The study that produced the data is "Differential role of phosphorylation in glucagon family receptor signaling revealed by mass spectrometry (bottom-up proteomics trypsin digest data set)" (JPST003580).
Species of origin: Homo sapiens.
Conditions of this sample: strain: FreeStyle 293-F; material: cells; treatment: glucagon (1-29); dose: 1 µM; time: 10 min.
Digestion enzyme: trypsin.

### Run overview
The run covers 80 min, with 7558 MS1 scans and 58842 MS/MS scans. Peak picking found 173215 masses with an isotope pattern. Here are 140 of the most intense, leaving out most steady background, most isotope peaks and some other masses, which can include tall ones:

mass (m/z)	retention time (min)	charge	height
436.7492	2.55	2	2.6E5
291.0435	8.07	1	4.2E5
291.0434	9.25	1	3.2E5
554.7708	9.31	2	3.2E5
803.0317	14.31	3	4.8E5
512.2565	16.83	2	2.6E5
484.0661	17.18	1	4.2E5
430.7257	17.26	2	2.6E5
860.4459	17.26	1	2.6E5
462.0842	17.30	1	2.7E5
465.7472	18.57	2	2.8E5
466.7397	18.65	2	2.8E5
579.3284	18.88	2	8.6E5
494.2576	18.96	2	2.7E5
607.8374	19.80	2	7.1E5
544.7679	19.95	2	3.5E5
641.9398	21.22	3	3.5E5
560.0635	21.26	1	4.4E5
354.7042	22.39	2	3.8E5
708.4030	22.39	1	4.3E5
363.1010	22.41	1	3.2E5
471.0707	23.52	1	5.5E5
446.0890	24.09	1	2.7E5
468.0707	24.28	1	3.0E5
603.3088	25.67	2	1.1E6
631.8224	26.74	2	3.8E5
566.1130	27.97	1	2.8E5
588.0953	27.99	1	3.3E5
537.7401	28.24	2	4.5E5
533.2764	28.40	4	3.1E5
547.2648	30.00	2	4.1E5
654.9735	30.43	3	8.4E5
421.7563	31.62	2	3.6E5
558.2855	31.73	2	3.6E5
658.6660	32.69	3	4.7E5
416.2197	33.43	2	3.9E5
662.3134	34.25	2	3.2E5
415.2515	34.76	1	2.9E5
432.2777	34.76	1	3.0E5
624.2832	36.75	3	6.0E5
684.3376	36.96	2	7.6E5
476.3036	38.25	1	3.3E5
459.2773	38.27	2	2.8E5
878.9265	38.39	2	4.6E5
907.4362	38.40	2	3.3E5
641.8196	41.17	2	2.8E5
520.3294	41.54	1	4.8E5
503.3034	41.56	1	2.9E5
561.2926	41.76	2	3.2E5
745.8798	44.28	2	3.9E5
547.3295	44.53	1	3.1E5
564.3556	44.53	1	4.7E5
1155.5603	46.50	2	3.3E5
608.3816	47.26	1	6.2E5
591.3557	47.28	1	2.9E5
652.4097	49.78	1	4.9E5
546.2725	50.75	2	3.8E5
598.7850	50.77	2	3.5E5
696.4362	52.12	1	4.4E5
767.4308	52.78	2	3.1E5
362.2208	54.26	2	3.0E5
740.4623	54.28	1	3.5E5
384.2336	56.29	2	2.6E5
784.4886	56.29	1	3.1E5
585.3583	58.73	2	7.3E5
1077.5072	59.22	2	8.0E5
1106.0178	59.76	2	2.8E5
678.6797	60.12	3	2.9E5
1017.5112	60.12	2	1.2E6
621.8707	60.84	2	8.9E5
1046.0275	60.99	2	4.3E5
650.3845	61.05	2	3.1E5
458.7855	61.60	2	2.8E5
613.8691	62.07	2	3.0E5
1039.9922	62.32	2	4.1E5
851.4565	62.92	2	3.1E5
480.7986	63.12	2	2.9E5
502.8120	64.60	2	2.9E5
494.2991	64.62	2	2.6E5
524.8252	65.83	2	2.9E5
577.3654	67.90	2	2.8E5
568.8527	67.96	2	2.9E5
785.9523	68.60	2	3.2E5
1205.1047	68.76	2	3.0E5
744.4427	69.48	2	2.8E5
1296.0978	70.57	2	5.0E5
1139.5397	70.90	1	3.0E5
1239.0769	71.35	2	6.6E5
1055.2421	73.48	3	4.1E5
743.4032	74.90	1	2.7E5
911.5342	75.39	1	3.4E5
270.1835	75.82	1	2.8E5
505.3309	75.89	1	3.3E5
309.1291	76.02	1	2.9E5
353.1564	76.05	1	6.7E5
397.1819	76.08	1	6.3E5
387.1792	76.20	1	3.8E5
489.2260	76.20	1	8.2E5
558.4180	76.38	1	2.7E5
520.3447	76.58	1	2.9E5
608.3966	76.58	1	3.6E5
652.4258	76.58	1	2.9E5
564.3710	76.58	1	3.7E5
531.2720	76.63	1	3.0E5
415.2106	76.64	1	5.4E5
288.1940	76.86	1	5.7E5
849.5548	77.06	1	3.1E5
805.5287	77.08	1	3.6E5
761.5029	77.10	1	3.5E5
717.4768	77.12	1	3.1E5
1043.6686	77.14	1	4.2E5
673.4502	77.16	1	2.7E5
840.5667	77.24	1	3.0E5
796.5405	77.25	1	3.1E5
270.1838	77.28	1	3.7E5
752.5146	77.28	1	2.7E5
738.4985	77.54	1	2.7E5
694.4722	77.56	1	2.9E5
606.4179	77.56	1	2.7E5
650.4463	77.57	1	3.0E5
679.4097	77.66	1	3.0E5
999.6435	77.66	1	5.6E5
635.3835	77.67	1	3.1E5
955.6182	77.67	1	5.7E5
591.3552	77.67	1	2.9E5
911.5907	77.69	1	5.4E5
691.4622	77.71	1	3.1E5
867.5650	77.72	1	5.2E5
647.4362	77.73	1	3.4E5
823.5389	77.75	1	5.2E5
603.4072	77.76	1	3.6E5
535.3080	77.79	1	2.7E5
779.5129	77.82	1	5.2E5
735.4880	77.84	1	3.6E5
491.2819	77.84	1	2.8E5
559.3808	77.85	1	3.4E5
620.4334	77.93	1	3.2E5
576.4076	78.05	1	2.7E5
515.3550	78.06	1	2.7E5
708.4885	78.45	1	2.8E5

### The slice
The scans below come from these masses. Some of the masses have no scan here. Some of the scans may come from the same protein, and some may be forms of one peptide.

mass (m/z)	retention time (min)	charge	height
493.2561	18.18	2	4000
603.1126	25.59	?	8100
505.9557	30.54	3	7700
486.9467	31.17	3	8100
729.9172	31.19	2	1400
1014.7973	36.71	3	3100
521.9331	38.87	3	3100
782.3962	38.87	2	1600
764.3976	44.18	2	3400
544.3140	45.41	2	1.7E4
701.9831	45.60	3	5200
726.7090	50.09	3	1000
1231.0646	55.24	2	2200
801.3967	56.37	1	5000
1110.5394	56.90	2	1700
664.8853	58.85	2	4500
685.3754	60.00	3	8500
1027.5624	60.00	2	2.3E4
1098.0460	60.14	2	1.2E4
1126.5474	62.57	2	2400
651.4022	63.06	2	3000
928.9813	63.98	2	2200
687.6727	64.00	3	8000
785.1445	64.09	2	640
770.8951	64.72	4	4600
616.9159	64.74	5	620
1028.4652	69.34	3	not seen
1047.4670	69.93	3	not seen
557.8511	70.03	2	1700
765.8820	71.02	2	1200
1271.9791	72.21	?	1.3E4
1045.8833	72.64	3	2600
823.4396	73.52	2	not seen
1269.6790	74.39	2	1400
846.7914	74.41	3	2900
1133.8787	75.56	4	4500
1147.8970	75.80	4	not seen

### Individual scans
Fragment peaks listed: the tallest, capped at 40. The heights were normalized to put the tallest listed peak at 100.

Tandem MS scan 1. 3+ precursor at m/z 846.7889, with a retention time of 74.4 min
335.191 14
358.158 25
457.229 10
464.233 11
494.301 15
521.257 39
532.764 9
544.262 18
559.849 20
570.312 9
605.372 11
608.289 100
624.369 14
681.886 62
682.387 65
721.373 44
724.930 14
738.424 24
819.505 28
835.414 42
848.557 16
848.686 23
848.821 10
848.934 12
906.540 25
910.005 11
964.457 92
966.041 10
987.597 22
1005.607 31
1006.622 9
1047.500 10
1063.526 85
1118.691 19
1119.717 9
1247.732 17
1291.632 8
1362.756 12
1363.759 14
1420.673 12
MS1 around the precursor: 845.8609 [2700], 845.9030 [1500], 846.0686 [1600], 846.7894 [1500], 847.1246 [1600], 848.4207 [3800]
Marked peaks: 608.289: y6, 964.457: y9, 1063.526: y10, 682.387: b12++ isotope, 681.886: b12++, 721.373: y7, 835.414: y8, 521.257: y5, 1005.607: b9, 819.505: b7, 358.158: int. LED, 906.540: b8, 738.424: b13++, 987.597: b9-H2O, 559.849: b10++, 1118.691: b10, 1247.732: b11, 494.301: b9-H2O++, 335.191: y3, 1363.759: b12 isotope, 624.369: b11++, 1420.673: y13, 1362.756: b12, 605.372: b5, 464.233: y4, 966.041: b17++, 457.229: int. VLED, 1291.632: y12
Likeliest peptide: LIIHQTLSVLEDIVENISGESTK
ID confidence: 99%
Other contenders: -

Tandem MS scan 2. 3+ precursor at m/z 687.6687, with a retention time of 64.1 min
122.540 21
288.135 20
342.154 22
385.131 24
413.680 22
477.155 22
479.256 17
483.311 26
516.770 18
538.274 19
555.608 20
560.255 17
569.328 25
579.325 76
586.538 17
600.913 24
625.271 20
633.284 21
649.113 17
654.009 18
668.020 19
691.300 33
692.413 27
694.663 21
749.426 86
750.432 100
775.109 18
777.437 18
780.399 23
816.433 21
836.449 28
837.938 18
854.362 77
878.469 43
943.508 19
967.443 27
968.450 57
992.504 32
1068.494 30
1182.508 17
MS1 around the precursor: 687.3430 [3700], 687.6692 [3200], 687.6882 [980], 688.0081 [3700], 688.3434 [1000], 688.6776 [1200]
Marked peaks: no ion series assigned
Likeliest peptide: not identified

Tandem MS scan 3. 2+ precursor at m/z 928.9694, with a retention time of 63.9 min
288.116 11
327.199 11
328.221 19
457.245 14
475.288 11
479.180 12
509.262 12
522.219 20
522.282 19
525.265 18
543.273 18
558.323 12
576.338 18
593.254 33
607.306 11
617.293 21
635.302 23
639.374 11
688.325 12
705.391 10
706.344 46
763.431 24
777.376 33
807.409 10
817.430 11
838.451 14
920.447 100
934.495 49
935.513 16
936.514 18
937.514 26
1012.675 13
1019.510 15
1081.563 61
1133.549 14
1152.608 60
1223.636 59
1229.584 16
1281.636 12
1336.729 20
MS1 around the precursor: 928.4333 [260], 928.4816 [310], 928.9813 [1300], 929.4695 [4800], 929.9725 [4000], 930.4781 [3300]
Marked peaks: 920.447: y9, 937.514: b8 isotope, 328.221: b3, 936.514: b8, 576.338: b5, 1019.510: y10, 1133.549: y11, 558.323: b5-H2O, 475.288: b4, 705.391: b6-H2O
Likeliest peptide: TLLFTFNVPGSGNTYPK isolated at M+1
ID confidence: 70%
Other contenders: TLLFTFN[Deamidated]VPGSGNTYPK [5%]

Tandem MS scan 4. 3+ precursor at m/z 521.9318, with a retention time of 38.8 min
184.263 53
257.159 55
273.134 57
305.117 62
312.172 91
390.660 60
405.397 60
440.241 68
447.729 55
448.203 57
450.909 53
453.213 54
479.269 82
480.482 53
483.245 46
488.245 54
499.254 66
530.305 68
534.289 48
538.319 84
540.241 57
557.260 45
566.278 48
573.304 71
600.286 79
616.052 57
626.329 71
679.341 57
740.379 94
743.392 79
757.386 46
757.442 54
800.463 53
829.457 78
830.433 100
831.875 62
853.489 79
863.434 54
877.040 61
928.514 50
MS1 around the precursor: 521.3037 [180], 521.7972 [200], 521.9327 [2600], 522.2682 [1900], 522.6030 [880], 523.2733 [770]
Marked peaks: 740.379: y6, 312.172: y2, 600.286: y10-NH3++, 626.329: y5, 440.241: y3, 483.245: y8-NH3++
Likeliest peptide: AYIAYELNSVQHR
ID confidence: 90%
Other contenders: -

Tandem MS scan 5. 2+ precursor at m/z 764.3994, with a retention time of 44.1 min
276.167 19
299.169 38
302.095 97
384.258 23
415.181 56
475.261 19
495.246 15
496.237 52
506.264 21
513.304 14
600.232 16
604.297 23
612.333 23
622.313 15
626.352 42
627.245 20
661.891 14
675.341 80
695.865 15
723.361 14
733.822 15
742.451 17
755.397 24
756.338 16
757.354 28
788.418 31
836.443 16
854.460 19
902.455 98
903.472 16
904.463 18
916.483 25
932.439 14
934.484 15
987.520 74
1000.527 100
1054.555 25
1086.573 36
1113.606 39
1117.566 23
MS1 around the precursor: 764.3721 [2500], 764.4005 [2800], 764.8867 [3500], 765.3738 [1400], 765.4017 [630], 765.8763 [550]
Marked peaks: 902.455: y9, 496.237: b5-NH3, 626.352: b6, 1086.573: y11, 755.397: precursor-H2O++
Likeliest peptide: QALEALPQLSSGADK
ID confidence: 60%
Other contenders: -

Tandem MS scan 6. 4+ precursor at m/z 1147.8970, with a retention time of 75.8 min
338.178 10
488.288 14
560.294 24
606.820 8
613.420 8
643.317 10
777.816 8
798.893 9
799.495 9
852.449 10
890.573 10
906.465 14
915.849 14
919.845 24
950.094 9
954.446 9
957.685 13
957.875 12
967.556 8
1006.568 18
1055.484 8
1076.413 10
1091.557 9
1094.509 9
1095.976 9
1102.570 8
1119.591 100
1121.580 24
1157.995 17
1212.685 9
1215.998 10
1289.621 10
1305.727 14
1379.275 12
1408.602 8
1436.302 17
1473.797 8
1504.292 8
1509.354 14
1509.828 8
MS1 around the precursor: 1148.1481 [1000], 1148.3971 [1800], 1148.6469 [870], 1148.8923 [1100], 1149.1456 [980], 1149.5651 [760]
Marked peaks: 1119.591: y9, 560.294: y9++, 488.288: int. FLLN, 906.465: y7-NH3, 852.449: y6, 338.178: y2, 1102.570: y9-NH3
Likeliest peptide: [Carbamidomethyl]-WVIPELIGHTIVTVLLLMSLHWFIFLLNLPVATWNIYR
ID confidence: 25%
Other contenders: -

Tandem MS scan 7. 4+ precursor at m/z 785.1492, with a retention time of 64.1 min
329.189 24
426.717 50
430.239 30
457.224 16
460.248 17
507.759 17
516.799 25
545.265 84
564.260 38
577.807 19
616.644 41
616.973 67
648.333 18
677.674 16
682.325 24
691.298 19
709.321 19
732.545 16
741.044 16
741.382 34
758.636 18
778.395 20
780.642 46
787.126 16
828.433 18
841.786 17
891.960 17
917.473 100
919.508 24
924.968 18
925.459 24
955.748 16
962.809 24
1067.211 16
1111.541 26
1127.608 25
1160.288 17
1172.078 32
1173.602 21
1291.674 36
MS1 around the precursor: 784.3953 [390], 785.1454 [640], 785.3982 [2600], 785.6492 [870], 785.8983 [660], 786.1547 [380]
Marked peaks: 917.473: b7, 545.265: y5, 616.973: y16+++ isotope, 780.642: precursor-H2O++++, 616.644: y16+++, 741.382: y19+++ isotope, 1172.078: b19++, 430.239: y4, 1127.608: b9, 682.325: y6, 329.189: y3, 778.395: y7-NH3, 691.298: b5, 891.960: b14++, 507.759: b8++, 741.044: y19+++
Likeliest peptide: EREEFLIPIYH[Carbamidomethyl]QVAVQFADLHDTPGR
ID confidence: 30%
Other contenders: EREEFLIPIYHQVAVQFAD[Carbamidomethyl]LHDTPGR [5%]

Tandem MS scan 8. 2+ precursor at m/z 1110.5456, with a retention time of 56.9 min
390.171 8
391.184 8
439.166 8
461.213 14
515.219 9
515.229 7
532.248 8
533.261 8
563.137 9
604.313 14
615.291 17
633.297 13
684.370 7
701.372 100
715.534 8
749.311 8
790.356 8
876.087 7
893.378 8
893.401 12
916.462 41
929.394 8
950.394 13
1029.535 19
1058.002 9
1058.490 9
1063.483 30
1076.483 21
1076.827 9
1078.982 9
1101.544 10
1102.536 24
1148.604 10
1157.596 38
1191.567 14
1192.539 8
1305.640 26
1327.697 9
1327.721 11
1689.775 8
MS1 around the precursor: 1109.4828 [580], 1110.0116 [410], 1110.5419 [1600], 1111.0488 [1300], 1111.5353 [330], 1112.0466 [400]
Marked peaks: 701.372: y6, 916.462: y9, 1157.596: y12, 1063.483: b10, 1029.535: y10, 615.291: b6-H2O, 461.213: b4, 604.313: y5, 1191.567: b12, 950.394: b9, 633.297: b6, 1327.721: y14, 1101.544: precursor-H2O++, 532.248: b5, 390.171: b3, 893.378: b8, 515.229: b5-NH3
Likeliest peptide: [Carbamidomethyl]-FGQAATMEGIGAIGGTPPAFNR
ID confidence: 75%
Other contenders: -

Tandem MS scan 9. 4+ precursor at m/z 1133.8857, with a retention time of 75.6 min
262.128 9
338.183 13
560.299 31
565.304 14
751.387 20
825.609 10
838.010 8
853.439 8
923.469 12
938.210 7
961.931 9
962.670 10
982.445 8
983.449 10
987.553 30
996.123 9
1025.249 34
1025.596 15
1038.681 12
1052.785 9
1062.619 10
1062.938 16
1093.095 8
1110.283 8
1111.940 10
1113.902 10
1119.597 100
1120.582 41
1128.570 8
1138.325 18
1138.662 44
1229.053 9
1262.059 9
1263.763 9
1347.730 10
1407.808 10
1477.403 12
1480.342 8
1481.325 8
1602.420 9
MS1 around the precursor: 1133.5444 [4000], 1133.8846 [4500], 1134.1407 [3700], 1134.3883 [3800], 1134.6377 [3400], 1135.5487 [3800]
Marked peaks: 1119.597: y9, 1138.662: b29+++, 1025.249: y25+++, 560.299: y9++, 751.387: y5, 565.304: y4, 338.183: y2, 923.469: y7, 1062.619: b27+++, 1347.730: y11, 1480.342: b25++, 938.210: b24+++
Likeliest peptide: WVIPELIGHTIVTVLLLMSLHWFIFLLN[Deamidated]LPVATWNIYR
ID confidence: 40%
Other contenders: WVIPELIGHTIVTVLLLMSLHWFIFLLNLPVATWNIYR isolated at M+1 [15%]

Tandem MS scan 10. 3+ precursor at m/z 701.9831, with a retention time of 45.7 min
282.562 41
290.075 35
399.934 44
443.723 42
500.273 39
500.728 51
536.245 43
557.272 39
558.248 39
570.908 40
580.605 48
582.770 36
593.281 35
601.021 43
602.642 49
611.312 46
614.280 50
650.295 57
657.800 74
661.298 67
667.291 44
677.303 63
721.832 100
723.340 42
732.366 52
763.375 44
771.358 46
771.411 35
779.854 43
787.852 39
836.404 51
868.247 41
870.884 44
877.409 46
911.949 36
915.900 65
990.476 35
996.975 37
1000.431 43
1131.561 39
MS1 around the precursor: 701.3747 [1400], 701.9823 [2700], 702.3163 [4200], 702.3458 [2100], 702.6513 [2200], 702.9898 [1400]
Marked peaks: 721.832: b13++, 657.800: b11++, 915.900: b16++, 677.303: b12-H2O++, 500.728: b8++, 614.280: b10++, 771.358: b14++, 1000.431: b8, 557.272: b9++
Likeliest peptide: HPH[Carbamidomethyl]DIIDDINSGAVEC[Carbamidomethyl]PAS
ID confidence: 10%
Other contenders: H[Carbamidomethyl]PHDIIDDINSGAVEC[Carbamidomethyl]PAS [10%]; [Carbamidomethyl]-HPHDIIDDINSGAVEC[Carbamidomethyl]PAS [5%]

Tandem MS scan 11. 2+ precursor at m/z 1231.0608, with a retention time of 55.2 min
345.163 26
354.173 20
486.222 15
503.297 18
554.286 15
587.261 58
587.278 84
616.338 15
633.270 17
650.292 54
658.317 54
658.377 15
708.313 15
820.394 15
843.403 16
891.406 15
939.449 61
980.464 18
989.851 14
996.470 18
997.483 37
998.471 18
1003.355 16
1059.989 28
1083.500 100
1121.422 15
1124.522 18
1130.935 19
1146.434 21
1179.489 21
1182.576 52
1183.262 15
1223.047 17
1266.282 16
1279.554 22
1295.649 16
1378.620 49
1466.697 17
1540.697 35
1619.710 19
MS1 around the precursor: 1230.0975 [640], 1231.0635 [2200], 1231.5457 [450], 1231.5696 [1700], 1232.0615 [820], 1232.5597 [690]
Marked peaks: 1083.500: y11, 587.278: y5, 939.449: y9, 658.317: y6, 650.292: b6, 1182.576: y12, 1378.620: b13, 1540.697: y15, 345.163: b3, 1279.554: b12, 1619.710: b16, 1124.522: y22++, 996.470: y10, 633.270: b6-NH3, 820.394: b8
Likeliest peptide: NVMSAFGLTDDQVSGPPSAPAEDR
ID confidence: 99%
Other contenders: -

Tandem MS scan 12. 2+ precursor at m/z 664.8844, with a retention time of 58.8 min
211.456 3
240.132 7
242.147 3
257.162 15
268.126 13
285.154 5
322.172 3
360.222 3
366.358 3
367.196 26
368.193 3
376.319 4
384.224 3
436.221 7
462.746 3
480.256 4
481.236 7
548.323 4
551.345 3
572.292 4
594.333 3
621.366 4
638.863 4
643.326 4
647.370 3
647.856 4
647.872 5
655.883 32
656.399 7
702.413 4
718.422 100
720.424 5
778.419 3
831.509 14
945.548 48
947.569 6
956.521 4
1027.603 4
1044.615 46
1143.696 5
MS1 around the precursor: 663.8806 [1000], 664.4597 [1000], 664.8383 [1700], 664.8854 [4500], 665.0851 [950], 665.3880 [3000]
Marked peaks: no ion series assigned
Likeliest peptide: no confident match

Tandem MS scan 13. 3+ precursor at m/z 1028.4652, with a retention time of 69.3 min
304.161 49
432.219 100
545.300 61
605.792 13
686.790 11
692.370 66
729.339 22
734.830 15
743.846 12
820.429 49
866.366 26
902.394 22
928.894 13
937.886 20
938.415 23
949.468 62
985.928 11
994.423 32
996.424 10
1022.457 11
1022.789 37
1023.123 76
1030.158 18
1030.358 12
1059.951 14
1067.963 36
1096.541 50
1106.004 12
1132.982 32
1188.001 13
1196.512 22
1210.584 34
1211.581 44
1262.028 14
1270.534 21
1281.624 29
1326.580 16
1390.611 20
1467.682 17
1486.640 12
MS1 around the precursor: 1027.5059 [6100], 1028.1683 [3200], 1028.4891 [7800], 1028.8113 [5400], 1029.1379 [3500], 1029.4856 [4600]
Marked peaks: 432.219: y3, 1023.123: precursor-NH3+++ isotope, 692.370: y5, 949.468: y7, 545.300: y4, 1096.541: y8, 304.161: y2, 820.429: y6, 1211.581: y9 isotope, 1022.789: precursor-NH3+++, 1067.963: b19++, 1210.584: y9, 994.423: b18++, 1281.624: y10, 866.366: b15++, 1196.512: b21++, 1390.611: b24++, 1467.682: y12, 1326.580: b23++, 605.792: y9++, 1188.001: b21-NH3++, 985.928: b18-NH3++, 686.790: b12++, 1022.457: precursor-H2O+++
Likeliest peptide: FTLDC[Carbamidomethyl]THPVEDGIMDAANFEQFLQER
ID confidence: 90%
Other contenders: -

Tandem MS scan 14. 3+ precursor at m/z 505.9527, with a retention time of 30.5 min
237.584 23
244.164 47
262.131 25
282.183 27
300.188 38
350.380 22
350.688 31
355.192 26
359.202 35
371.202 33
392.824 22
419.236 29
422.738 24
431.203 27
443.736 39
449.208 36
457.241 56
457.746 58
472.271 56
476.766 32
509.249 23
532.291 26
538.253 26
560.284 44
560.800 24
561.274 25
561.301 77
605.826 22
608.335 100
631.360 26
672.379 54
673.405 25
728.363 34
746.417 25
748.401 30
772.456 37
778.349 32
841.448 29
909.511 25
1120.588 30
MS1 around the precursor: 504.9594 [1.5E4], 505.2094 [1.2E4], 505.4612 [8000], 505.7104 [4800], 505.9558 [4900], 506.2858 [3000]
Marked peaks: 608.335: b5, 457.746: b8-H2O++ isotope, 472.271: y4, 457.241: b8-H2O++, 672.379: y6, 244.164: y2, 300.188: int. VSI, 449.208: int. PDHV, 728.363: b6-NH3, 1120.588: y10, 355.192: y3-H2O, 422.738: b7++, 560.800: y10++
Likeliest peptide: [Carbamidomethyl]-KPLPDHVSIVEPK
ID confidence: 30%
Other contenders: -

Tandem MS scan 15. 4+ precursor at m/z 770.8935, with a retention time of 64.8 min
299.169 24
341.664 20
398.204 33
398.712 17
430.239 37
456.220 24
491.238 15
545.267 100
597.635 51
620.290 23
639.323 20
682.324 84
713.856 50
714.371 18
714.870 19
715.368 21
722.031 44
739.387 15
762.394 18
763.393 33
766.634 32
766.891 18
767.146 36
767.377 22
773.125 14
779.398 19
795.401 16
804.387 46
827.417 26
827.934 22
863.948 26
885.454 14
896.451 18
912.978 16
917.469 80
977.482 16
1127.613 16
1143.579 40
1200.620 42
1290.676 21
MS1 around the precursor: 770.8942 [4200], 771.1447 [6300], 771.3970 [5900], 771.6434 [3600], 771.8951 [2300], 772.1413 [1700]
Marked peaks: 545.267: y5, 682.324: y6, 917.469: b7, 597.635: y16+++, 713.856: y13++, 804.387: b6, 722.031: y19+++, 1143.579: b19++, 430.239: y4, 767.146: precursor-NH3++++ 2nd isotope, 398.204: y7++, 763.393: y14++, 766.634: precursor-NH3++++, 827.417: y15++, 299.169: int. QVA, 620.290: y11-NH3++, 827.934: b13++, 715.368: b11++ 2nd isotope, 1290.676: b10, 341.664: y6++, 639.323: int. PIYHQ, 714.870: b11++ isotope, 766.891: precursor-NH3++++ isotope, 714.371: b11++, 1127.613: b9, 795.401: y7, 912.978: b15++, 977.482: y17++, 491.238: y9++
Likeliest peptide: EREEFLIPIYHQVAVQFADLHDTPGR
ID confidence: 99%
Other contenders: -

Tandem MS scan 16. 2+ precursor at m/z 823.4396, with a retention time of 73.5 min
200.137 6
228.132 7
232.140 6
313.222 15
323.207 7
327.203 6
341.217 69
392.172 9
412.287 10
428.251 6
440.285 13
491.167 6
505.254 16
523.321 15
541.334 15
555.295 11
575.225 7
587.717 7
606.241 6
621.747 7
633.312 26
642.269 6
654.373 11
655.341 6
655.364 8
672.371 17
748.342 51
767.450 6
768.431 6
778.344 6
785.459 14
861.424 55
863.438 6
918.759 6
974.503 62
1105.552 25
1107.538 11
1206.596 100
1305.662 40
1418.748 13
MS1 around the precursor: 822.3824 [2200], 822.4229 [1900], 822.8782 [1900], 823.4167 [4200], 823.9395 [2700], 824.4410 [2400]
Marked peaks: 1206.596: y10, 341.217: b3, 974.503: y8, 861.424: y7, 748.342: y6, 1305.662: y11, 633.312: y5, 1105.552: y9, 672.371: b6, 505.254: y4, 523.321: b5-H2O, 313.222: a3, 541.334: b5, 785.459: b7, 440.285: b4, 1418.748: y12, 392.172: y3, 228.132: b2, 323.207: b3-H2O, 768.431: b7-NH3, 232.140: y2, 767.450: b7-H2O, 655.341: b6-NH3, 200.137: a2
Likeliest peptide: NLLVTMLIDQLC[Carbamidomethyl]GR
ID confidence: 99%
Other contenders: -

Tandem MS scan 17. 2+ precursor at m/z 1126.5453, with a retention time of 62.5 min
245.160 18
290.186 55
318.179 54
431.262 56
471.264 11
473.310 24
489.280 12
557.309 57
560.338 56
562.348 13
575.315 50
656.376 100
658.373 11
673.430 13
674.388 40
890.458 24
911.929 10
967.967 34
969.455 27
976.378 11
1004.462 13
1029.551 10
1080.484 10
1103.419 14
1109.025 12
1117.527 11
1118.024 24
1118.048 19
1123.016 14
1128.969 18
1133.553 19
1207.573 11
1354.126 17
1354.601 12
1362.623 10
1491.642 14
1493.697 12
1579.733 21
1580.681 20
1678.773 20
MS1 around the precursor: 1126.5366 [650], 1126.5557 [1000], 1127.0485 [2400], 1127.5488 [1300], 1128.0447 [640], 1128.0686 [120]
Marked peaks: 656.376: b6-H2O, 557.309: b5-H2O, 431.262: b3, 560.338: y5, 290.186: a2, 318.179: b2, 575.315: b5, 674.388: b6, 967.967: y18++, 473.310: y4, 890.458: b8, 1118.024: precursor-H2O++ isotope, 1118.048: precursor-NH3++, 1133.553: y10, 673.430: y6, 1117.527: precursor-H2O++, 1362.623: y12
Likeliest peptide: [Carbamidomethyl]-FIIGSVSEDNSEDEISNLVK
ID confidence: 40%
Other contenders: -

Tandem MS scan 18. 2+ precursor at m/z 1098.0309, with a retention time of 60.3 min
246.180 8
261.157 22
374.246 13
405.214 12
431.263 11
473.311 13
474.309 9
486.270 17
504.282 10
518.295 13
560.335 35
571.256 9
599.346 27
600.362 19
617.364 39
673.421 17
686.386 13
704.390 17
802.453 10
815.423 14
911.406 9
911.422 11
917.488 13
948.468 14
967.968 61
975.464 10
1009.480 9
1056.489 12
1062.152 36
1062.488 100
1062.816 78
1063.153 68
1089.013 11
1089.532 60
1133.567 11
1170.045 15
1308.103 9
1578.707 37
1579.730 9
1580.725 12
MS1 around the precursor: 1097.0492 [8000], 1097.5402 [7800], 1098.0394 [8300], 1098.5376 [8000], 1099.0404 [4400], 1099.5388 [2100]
Marked peaks: 967.968: y18++, 1089.532: precursor-NH3++, 617.364: b6, 1578.707: y14, 560.335: y5, 599.346: b6-H2O, 261.157: b2, 704.390: b7, 673.421: y6, 948.468: b9, 815.423: b8-H2O, 518.295: b5, 917.488: y8, 374.246: b3, 473.311: y4, 686.386: b7-H2O, 1133.567: y10, 1089.013: precursor-H2O++, 431.263: b4, 911.422: y17++, 802.453: y7, 246.180: y2
Likeliest peptide: FIIGSVSEDNSEDEISNLVK
ID confidence: 99%
Other contenders: -

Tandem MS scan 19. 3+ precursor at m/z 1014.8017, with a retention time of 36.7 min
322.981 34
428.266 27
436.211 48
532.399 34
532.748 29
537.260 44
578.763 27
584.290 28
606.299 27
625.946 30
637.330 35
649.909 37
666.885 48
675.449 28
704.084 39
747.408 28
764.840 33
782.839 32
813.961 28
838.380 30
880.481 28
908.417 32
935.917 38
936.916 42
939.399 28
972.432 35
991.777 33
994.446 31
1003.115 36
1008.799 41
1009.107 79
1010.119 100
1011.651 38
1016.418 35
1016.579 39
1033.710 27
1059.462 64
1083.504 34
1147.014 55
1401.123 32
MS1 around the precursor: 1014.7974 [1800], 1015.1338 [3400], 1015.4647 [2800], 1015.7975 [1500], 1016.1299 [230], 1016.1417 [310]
Marked peaks: 1009.107: precursor-NH3+++, 1059.462: b21-H2O++, 436.211: y4, 537.260: y5, 936.916: y18-H2O++, 1008.799: precursor-H2O+++, 972.432: b19-H2O++, 764.840: y15++, 908.417: b18-NH3++, 838.380: y16++, 532.748: y10-NH3++
Likeliest peptide: LLEGEDAHLSSSQFSSGSQ[Deamidated]SSRDVTSSSR
ID confidence: 35%
Other contenders: LLEGEDAHLSSSQFSSGSQSSRDVTSSSR isolated at M+1 [20%]

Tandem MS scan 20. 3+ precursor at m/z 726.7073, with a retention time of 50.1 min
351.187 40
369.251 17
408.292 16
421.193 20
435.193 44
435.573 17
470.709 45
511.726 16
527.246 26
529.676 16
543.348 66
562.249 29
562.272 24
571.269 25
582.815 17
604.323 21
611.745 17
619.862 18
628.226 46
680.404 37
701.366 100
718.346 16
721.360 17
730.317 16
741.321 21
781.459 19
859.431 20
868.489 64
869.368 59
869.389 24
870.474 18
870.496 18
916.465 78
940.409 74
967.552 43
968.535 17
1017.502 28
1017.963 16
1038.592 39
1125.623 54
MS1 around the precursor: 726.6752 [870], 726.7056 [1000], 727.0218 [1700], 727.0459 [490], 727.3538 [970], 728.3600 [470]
Marked peaks: 940.409: b7, 543.348: y5, 868.489: y8, 869.368: b6, 1125.623: y11, 628.226: b4, 470.709: b7++, 435.193: b6++, 967.552: y9, 1038.592: y10, 680.404: y6, 562.249: b9-NH3++, 527.246: b8++, 741.321: b5, 781.459: y7, 619.862: y12++
Likeliest peptide: [Carbamidomethyl]-HLC[Carbamidomethyl]C[Carbamidomethyl]LQALSAVSTHPSIVK
ID confidence: 40%
Other contenders: H[Carbamidomethyl]LC[Carbamidomethyl]C[Carbamidomethyl]LQALSAVSTHPSIVK [30%]

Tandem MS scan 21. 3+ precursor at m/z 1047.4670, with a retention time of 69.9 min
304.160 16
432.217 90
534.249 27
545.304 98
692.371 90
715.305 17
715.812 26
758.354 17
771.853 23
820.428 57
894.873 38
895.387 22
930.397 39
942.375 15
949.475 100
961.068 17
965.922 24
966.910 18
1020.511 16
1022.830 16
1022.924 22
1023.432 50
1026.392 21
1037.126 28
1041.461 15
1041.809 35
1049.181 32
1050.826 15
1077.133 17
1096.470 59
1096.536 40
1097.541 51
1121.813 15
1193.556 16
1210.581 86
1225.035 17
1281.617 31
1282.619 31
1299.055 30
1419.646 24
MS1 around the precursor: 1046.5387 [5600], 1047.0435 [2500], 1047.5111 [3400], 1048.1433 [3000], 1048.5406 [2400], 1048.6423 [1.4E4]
Marked peaks: 949.475: y7, 545.304: y4, 692.371: y5, 432.217: y3, 1210.581: y9, 1096.470: b19++, 820.428: y6, 1097.541: y8 isotope, 1023.432: b18++ isotope, 1096.536: y8, 930.397: b16++, 894.873: b15++, 1041.809: precursor-NH3+++, 1282.619: y10 isotope, 1281.617: y10, 534.249: b4, 715.812: b12++ isotope, 965.922: b17++, 771.853: b13++, 1022.924: b18++, 715.305: b12++, 1225.035: b21++, 304.160: y2, 1193.556: y9-NH3, 1041.461: precursor-H2O+++
Likeliest peptide: [Carbamidomethyl]-FTLDC[Carbamidomethyl]THPVEDGIMDAANFEQFLQER
ID confidence: 50%
Other contenders: FTLDC[Carbamidomethyl]TH[Carbamidomethyl]PVEDGIMDAANFEQFLQER [5%]

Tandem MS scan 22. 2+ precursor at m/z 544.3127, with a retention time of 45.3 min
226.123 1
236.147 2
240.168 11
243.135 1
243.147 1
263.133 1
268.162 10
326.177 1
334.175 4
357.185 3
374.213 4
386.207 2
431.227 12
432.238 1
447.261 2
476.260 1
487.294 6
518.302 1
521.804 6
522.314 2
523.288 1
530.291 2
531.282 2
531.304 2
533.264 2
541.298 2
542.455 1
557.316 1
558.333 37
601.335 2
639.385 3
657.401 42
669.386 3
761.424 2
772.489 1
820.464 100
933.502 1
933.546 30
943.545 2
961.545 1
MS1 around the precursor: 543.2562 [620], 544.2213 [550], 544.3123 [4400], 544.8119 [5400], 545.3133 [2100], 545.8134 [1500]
Marked peaks: no ion series assigned
Likeliest peptide: unknown

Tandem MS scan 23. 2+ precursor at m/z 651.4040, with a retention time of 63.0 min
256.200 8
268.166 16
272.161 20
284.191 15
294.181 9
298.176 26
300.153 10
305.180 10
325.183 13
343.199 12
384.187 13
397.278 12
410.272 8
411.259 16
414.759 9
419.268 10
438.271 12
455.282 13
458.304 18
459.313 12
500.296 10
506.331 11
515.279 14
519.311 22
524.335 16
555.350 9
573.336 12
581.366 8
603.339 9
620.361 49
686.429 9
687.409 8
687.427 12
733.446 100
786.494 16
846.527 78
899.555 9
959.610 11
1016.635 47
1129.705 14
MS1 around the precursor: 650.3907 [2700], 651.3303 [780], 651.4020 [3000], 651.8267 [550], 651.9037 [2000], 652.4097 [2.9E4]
Marked peaks: 733.446: y7, 846.527: y8, 620.361: y6, 1016.635: y10, 519.311: y5, 272.161: int. TIG, 268.166: b3-H2O, 1129.705: y11, 325.183: b4-H2O, 343.199: b4, 438.271: b5-H2O, 397.278: int. IGIL, 959.610: y9, 305.180: y3, 414.759: y8-H2O++, 603.339: y6-NH3
Likeliest peptide: ATIGILITTIASK
ID confidence: 99%
Other contenders: -

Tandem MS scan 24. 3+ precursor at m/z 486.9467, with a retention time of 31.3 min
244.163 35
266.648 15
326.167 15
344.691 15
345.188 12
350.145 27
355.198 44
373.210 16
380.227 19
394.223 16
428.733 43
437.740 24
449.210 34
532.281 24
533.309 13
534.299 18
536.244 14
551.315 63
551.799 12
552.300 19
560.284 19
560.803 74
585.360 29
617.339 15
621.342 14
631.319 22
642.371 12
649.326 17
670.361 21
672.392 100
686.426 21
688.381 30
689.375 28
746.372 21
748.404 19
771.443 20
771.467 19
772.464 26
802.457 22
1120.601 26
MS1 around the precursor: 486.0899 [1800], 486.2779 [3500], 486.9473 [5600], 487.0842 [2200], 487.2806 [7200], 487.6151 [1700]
Marked peaks: 672.392: y6, 560.803: y10++, 551.315: b5, 355.198: y3-H2O, 428.733: b8-H2O++, 244.163: y2, 449.210: int. PDHV, 688.381: b6, 585.360: y5, 350.145: int. PDH, 1120.601: y10, 437.740: b8++, 670.361: b6-H2O, 552.300: y10-NH3++, 771.467: y7, 560.284: int. PLPDH, 534.299: b5-NH3, 649.326: int. PDHVSI, 373.210: y3, 394.223: b7++, 344.691: b6++, 617.339: y11++, 536.244: int. PDHVS, 533.309: b5-H2O, 551.799: y10-H2O++
Likeliest peptide: KPLPDHVSIVEPK
ID confidence: 99%
Other contenders: -

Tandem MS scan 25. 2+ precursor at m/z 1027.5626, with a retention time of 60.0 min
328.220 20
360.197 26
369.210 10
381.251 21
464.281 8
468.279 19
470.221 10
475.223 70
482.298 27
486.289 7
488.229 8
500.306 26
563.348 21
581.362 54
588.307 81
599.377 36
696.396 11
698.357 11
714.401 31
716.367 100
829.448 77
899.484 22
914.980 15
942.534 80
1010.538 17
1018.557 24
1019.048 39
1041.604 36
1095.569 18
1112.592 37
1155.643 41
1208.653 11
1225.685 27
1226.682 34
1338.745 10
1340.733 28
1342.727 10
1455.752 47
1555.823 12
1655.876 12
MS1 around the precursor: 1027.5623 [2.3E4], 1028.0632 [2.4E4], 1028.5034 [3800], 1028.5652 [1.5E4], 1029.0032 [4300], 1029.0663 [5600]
Marked peaks: 716.367: y6, 588.307: y5, 942.534: y8, 829.448: y7, 475.223: y4, 581.362: b6-H2O, 1455.752: y13, 1155.643: y10, 1019.048: precursor-NH3++, 1112.592: b11, 599.377: b6, 1041.604: y9, 1226.682: y11, 714.401: b7, 1340.733: y12, 482.298: b5-H2O, 1225.685: b12, 500.306: b5, 360.197: y3, 1018.557: precursor-H2O++, 899.484: b9, 381.251: b4-H2O, 328.220: b3, 1095.569: b11-NH3, 1655.876: y15, 696.396: b7-H2O, 1208.653: b12-NH3, 698.357: y6-H2O, 1338.745: b13
Likeliest peptide: ILTATVDNANVLLQIDNAR
ID confidence: 99%
Other contenders: -

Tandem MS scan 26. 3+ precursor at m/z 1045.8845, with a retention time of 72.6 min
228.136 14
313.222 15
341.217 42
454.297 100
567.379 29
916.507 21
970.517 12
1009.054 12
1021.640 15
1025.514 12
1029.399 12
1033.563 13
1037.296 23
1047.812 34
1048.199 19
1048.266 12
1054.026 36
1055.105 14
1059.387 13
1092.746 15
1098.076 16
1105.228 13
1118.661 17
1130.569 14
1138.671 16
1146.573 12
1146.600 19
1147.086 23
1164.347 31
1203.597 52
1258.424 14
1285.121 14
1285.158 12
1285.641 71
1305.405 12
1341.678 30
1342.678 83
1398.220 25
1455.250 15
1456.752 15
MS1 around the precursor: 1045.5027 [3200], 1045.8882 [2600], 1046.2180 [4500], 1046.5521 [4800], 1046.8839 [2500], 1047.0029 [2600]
Marked peaks: 454.297: b4, 1203.597: y22++, 341.217: b3, 1054.026: y19++, 1341.678: y24++, 567.379: b5, 1398.220: y25++, 916.507: b8, 313.222: a3, 1285.121: y23++, 228.136: b2, 1025.514: y18++
Likeliest peptide: NLLILYDAIGTLADSVGHHLNQPEYIQK
ID confidence: 90%
Other contenders: -

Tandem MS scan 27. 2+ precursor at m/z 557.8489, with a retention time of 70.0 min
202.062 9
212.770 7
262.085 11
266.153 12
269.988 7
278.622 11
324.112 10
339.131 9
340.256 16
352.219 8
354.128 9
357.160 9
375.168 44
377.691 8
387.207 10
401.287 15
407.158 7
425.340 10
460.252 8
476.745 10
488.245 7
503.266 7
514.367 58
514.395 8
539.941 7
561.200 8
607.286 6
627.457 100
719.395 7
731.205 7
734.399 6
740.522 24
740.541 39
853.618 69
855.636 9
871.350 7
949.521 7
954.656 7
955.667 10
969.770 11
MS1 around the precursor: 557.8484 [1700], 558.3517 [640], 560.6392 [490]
Marked peaks: 627.457: y5, 853.618: y7, 514.367: y4, 375.168: b3, 740.541: y6, 340.256: int. LLL, 401.287: y3, 262.085: b2, 357.160: b3-H2O, 954.656: y8, 488.245: b4
Likeliest peptide: C[Carbamidomethyl]TLLLILLR
ID confidence: 99%
Other contenders: -

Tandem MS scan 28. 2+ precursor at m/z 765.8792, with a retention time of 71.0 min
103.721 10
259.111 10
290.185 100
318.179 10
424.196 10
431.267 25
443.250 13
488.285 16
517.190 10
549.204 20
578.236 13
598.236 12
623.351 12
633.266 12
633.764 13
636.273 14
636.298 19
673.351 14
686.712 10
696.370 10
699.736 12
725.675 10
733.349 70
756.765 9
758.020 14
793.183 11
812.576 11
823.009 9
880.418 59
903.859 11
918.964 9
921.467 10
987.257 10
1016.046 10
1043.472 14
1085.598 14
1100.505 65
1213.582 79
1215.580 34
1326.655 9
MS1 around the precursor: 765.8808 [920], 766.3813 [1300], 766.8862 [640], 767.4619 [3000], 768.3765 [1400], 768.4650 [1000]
Marked peaks: 290.185: a2, 1213.582: y10, 733.349: y6, 1100.505: y9, 880.418: y7, 431.267: b3, 636.298: y5, 488.285: b4, 1043.472: y8, 318.179: b2, 1326.655: y11
Likeliest peptide: [Carbamidomethyl]-FLLGYFPWDSTK
ID confidence: 90%
Other contenders: -

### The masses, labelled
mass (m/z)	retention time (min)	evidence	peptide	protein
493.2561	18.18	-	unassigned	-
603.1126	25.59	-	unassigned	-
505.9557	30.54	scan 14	[Carbamidomethyl]-KPLPDHVSIVEPK (only a guess)	RPS3, if the peptide is right
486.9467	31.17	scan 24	KPLPDHVSIVEPK	RPS3
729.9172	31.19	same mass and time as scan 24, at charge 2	KPLPDHVSIVEPK	RPS3
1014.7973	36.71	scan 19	LLEGEDAHLSSSQFSSGSQ[Deamidated]SSRDVTSSSR (only a guess)	KRT14 (or a close relative), a contaminant, if the peptide is right
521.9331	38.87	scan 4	AYIAYELNSVQHR	ACACA
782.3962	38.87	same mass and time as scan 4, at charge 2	AYIAYELNSVQHR	ACACA
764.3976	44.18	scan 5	QALEALPQLSSGADK (uncertain)	EXOC2, if the peptide is right
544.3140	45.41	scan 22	unassigned	-
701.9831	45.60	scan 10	HPH[Carbamidomethyl]DIIDDINSGAVEC[Carbamidomethyl]PAS (only a guess)	RPL12, if the peptide is right
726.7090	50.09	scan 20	[Carbamidomethyl]-HLC[Carbamidomethyl]C[Carbamidomethyl]LQALSAVSTHPSIVK (only a guess)	MMS19, if the peptide is right
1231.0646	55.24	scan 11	NVMSAFGLTDDQVSGPPSAPAEDR	TFG
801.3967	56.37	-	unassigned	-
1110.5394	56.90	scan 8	[Carbamidomethyl]-FGQAATMEGIGAIGGTPPAFNR (uncertain)	NONO, if the peptide is right
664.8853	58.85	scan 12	unassigned	-
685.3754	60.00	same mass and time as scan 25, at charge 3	ILTATVDNANVLLQIDNAR	KRT14 (or a close relative), a contaminant
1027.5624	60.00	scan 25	ILTATVDNANVLLQIDNAR	KRT14 (or a close relative), a contaminant
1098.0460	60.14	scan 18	FIIGSVSEDNSEDEISNLVK	ACACA
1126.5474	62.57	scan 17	[Carbamidomethyl]-FIIGSVSEDNSEDEISNLVK (only a guess)	ACACA, if the peptide is right
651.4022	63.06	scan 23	ATIGILITTIASK	TNPO2
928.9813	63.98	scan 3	TLLFTFNVPGSGNTYPK isolated at M+1 (uncertain)	CCDC47, if the peptide is right
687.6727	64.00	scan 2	unassigned	-
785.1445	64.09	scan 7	EREEFLIPIYH[Carbamidomethyl]QVAVQFADLHDTPGR (only a guess)	ACACA, if the peptide is right
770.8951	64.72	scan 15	EREEFLIPIYHQVAVQFADLHDTPGR	ACACA
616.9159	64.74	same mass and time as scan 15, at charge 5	EREEFLIPIYHQVAVQFADLHDTPGR	ACACA
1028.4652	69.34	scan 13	FTLDC[Carbamidomethyl]THPVEDGIMDAANFEQFLQER	RPL22
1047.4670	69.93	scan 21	[Carbamidomethyl]-FTLDC[Carbamidomethyl]THPVEDGIMDAANFEQFLQER (only a guess)	RPL22, if the peptide is right
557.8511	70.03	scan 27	C[Carbamidomethyl]TLLLILLR	NUP188
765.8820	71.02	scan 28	[Carbamidomethyl]-FLLGYFPWDSTK	TBC1D15
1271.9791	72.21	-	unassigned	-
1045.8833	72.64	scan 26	NLLILYDAIGTLADSVGHHLNQPEYIQK	TNPO2
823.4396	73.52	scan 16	NLLVTMLIDQLC[Carbamidomethyl]GR	ACACA
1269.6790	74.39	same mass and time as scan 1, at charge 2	LIIHQTLSVLEDIVENISGESTK	XPO6
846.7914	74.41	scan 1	LIIHQTLSVLEDIVENISGESTK	XPO6
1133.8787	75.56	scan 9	WVIPELIGHTIVTVLLLMSLHWFIFLLN[Deamidated]LPVATWNIYR (only a guess)	CNIH4, if the peptide is right
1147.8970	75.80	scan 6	[Carbamidomethyl]-WVIPELIGHTIVTVLLLMSLHWFIFLLNLPVATWNIYR (only a guess)	CNIH4, if the peptide is right

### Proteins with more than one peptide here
- Scans 4, 15, 16 and 18: 4 peptides of Acetyl-CoA carboxylase 1 (ACACA, Q13085). These scans cover residues 19-38, 1038-1051, 1157-1169 and 2170-2195 of its 2346 residues. Scans 7 and 17 may belong here too.
- Scans 23 and 26: 2 peptides of Transportin-2 (TNPO2, O14787). These scans cover residues 106-118 and 534-561 of its 897 residues.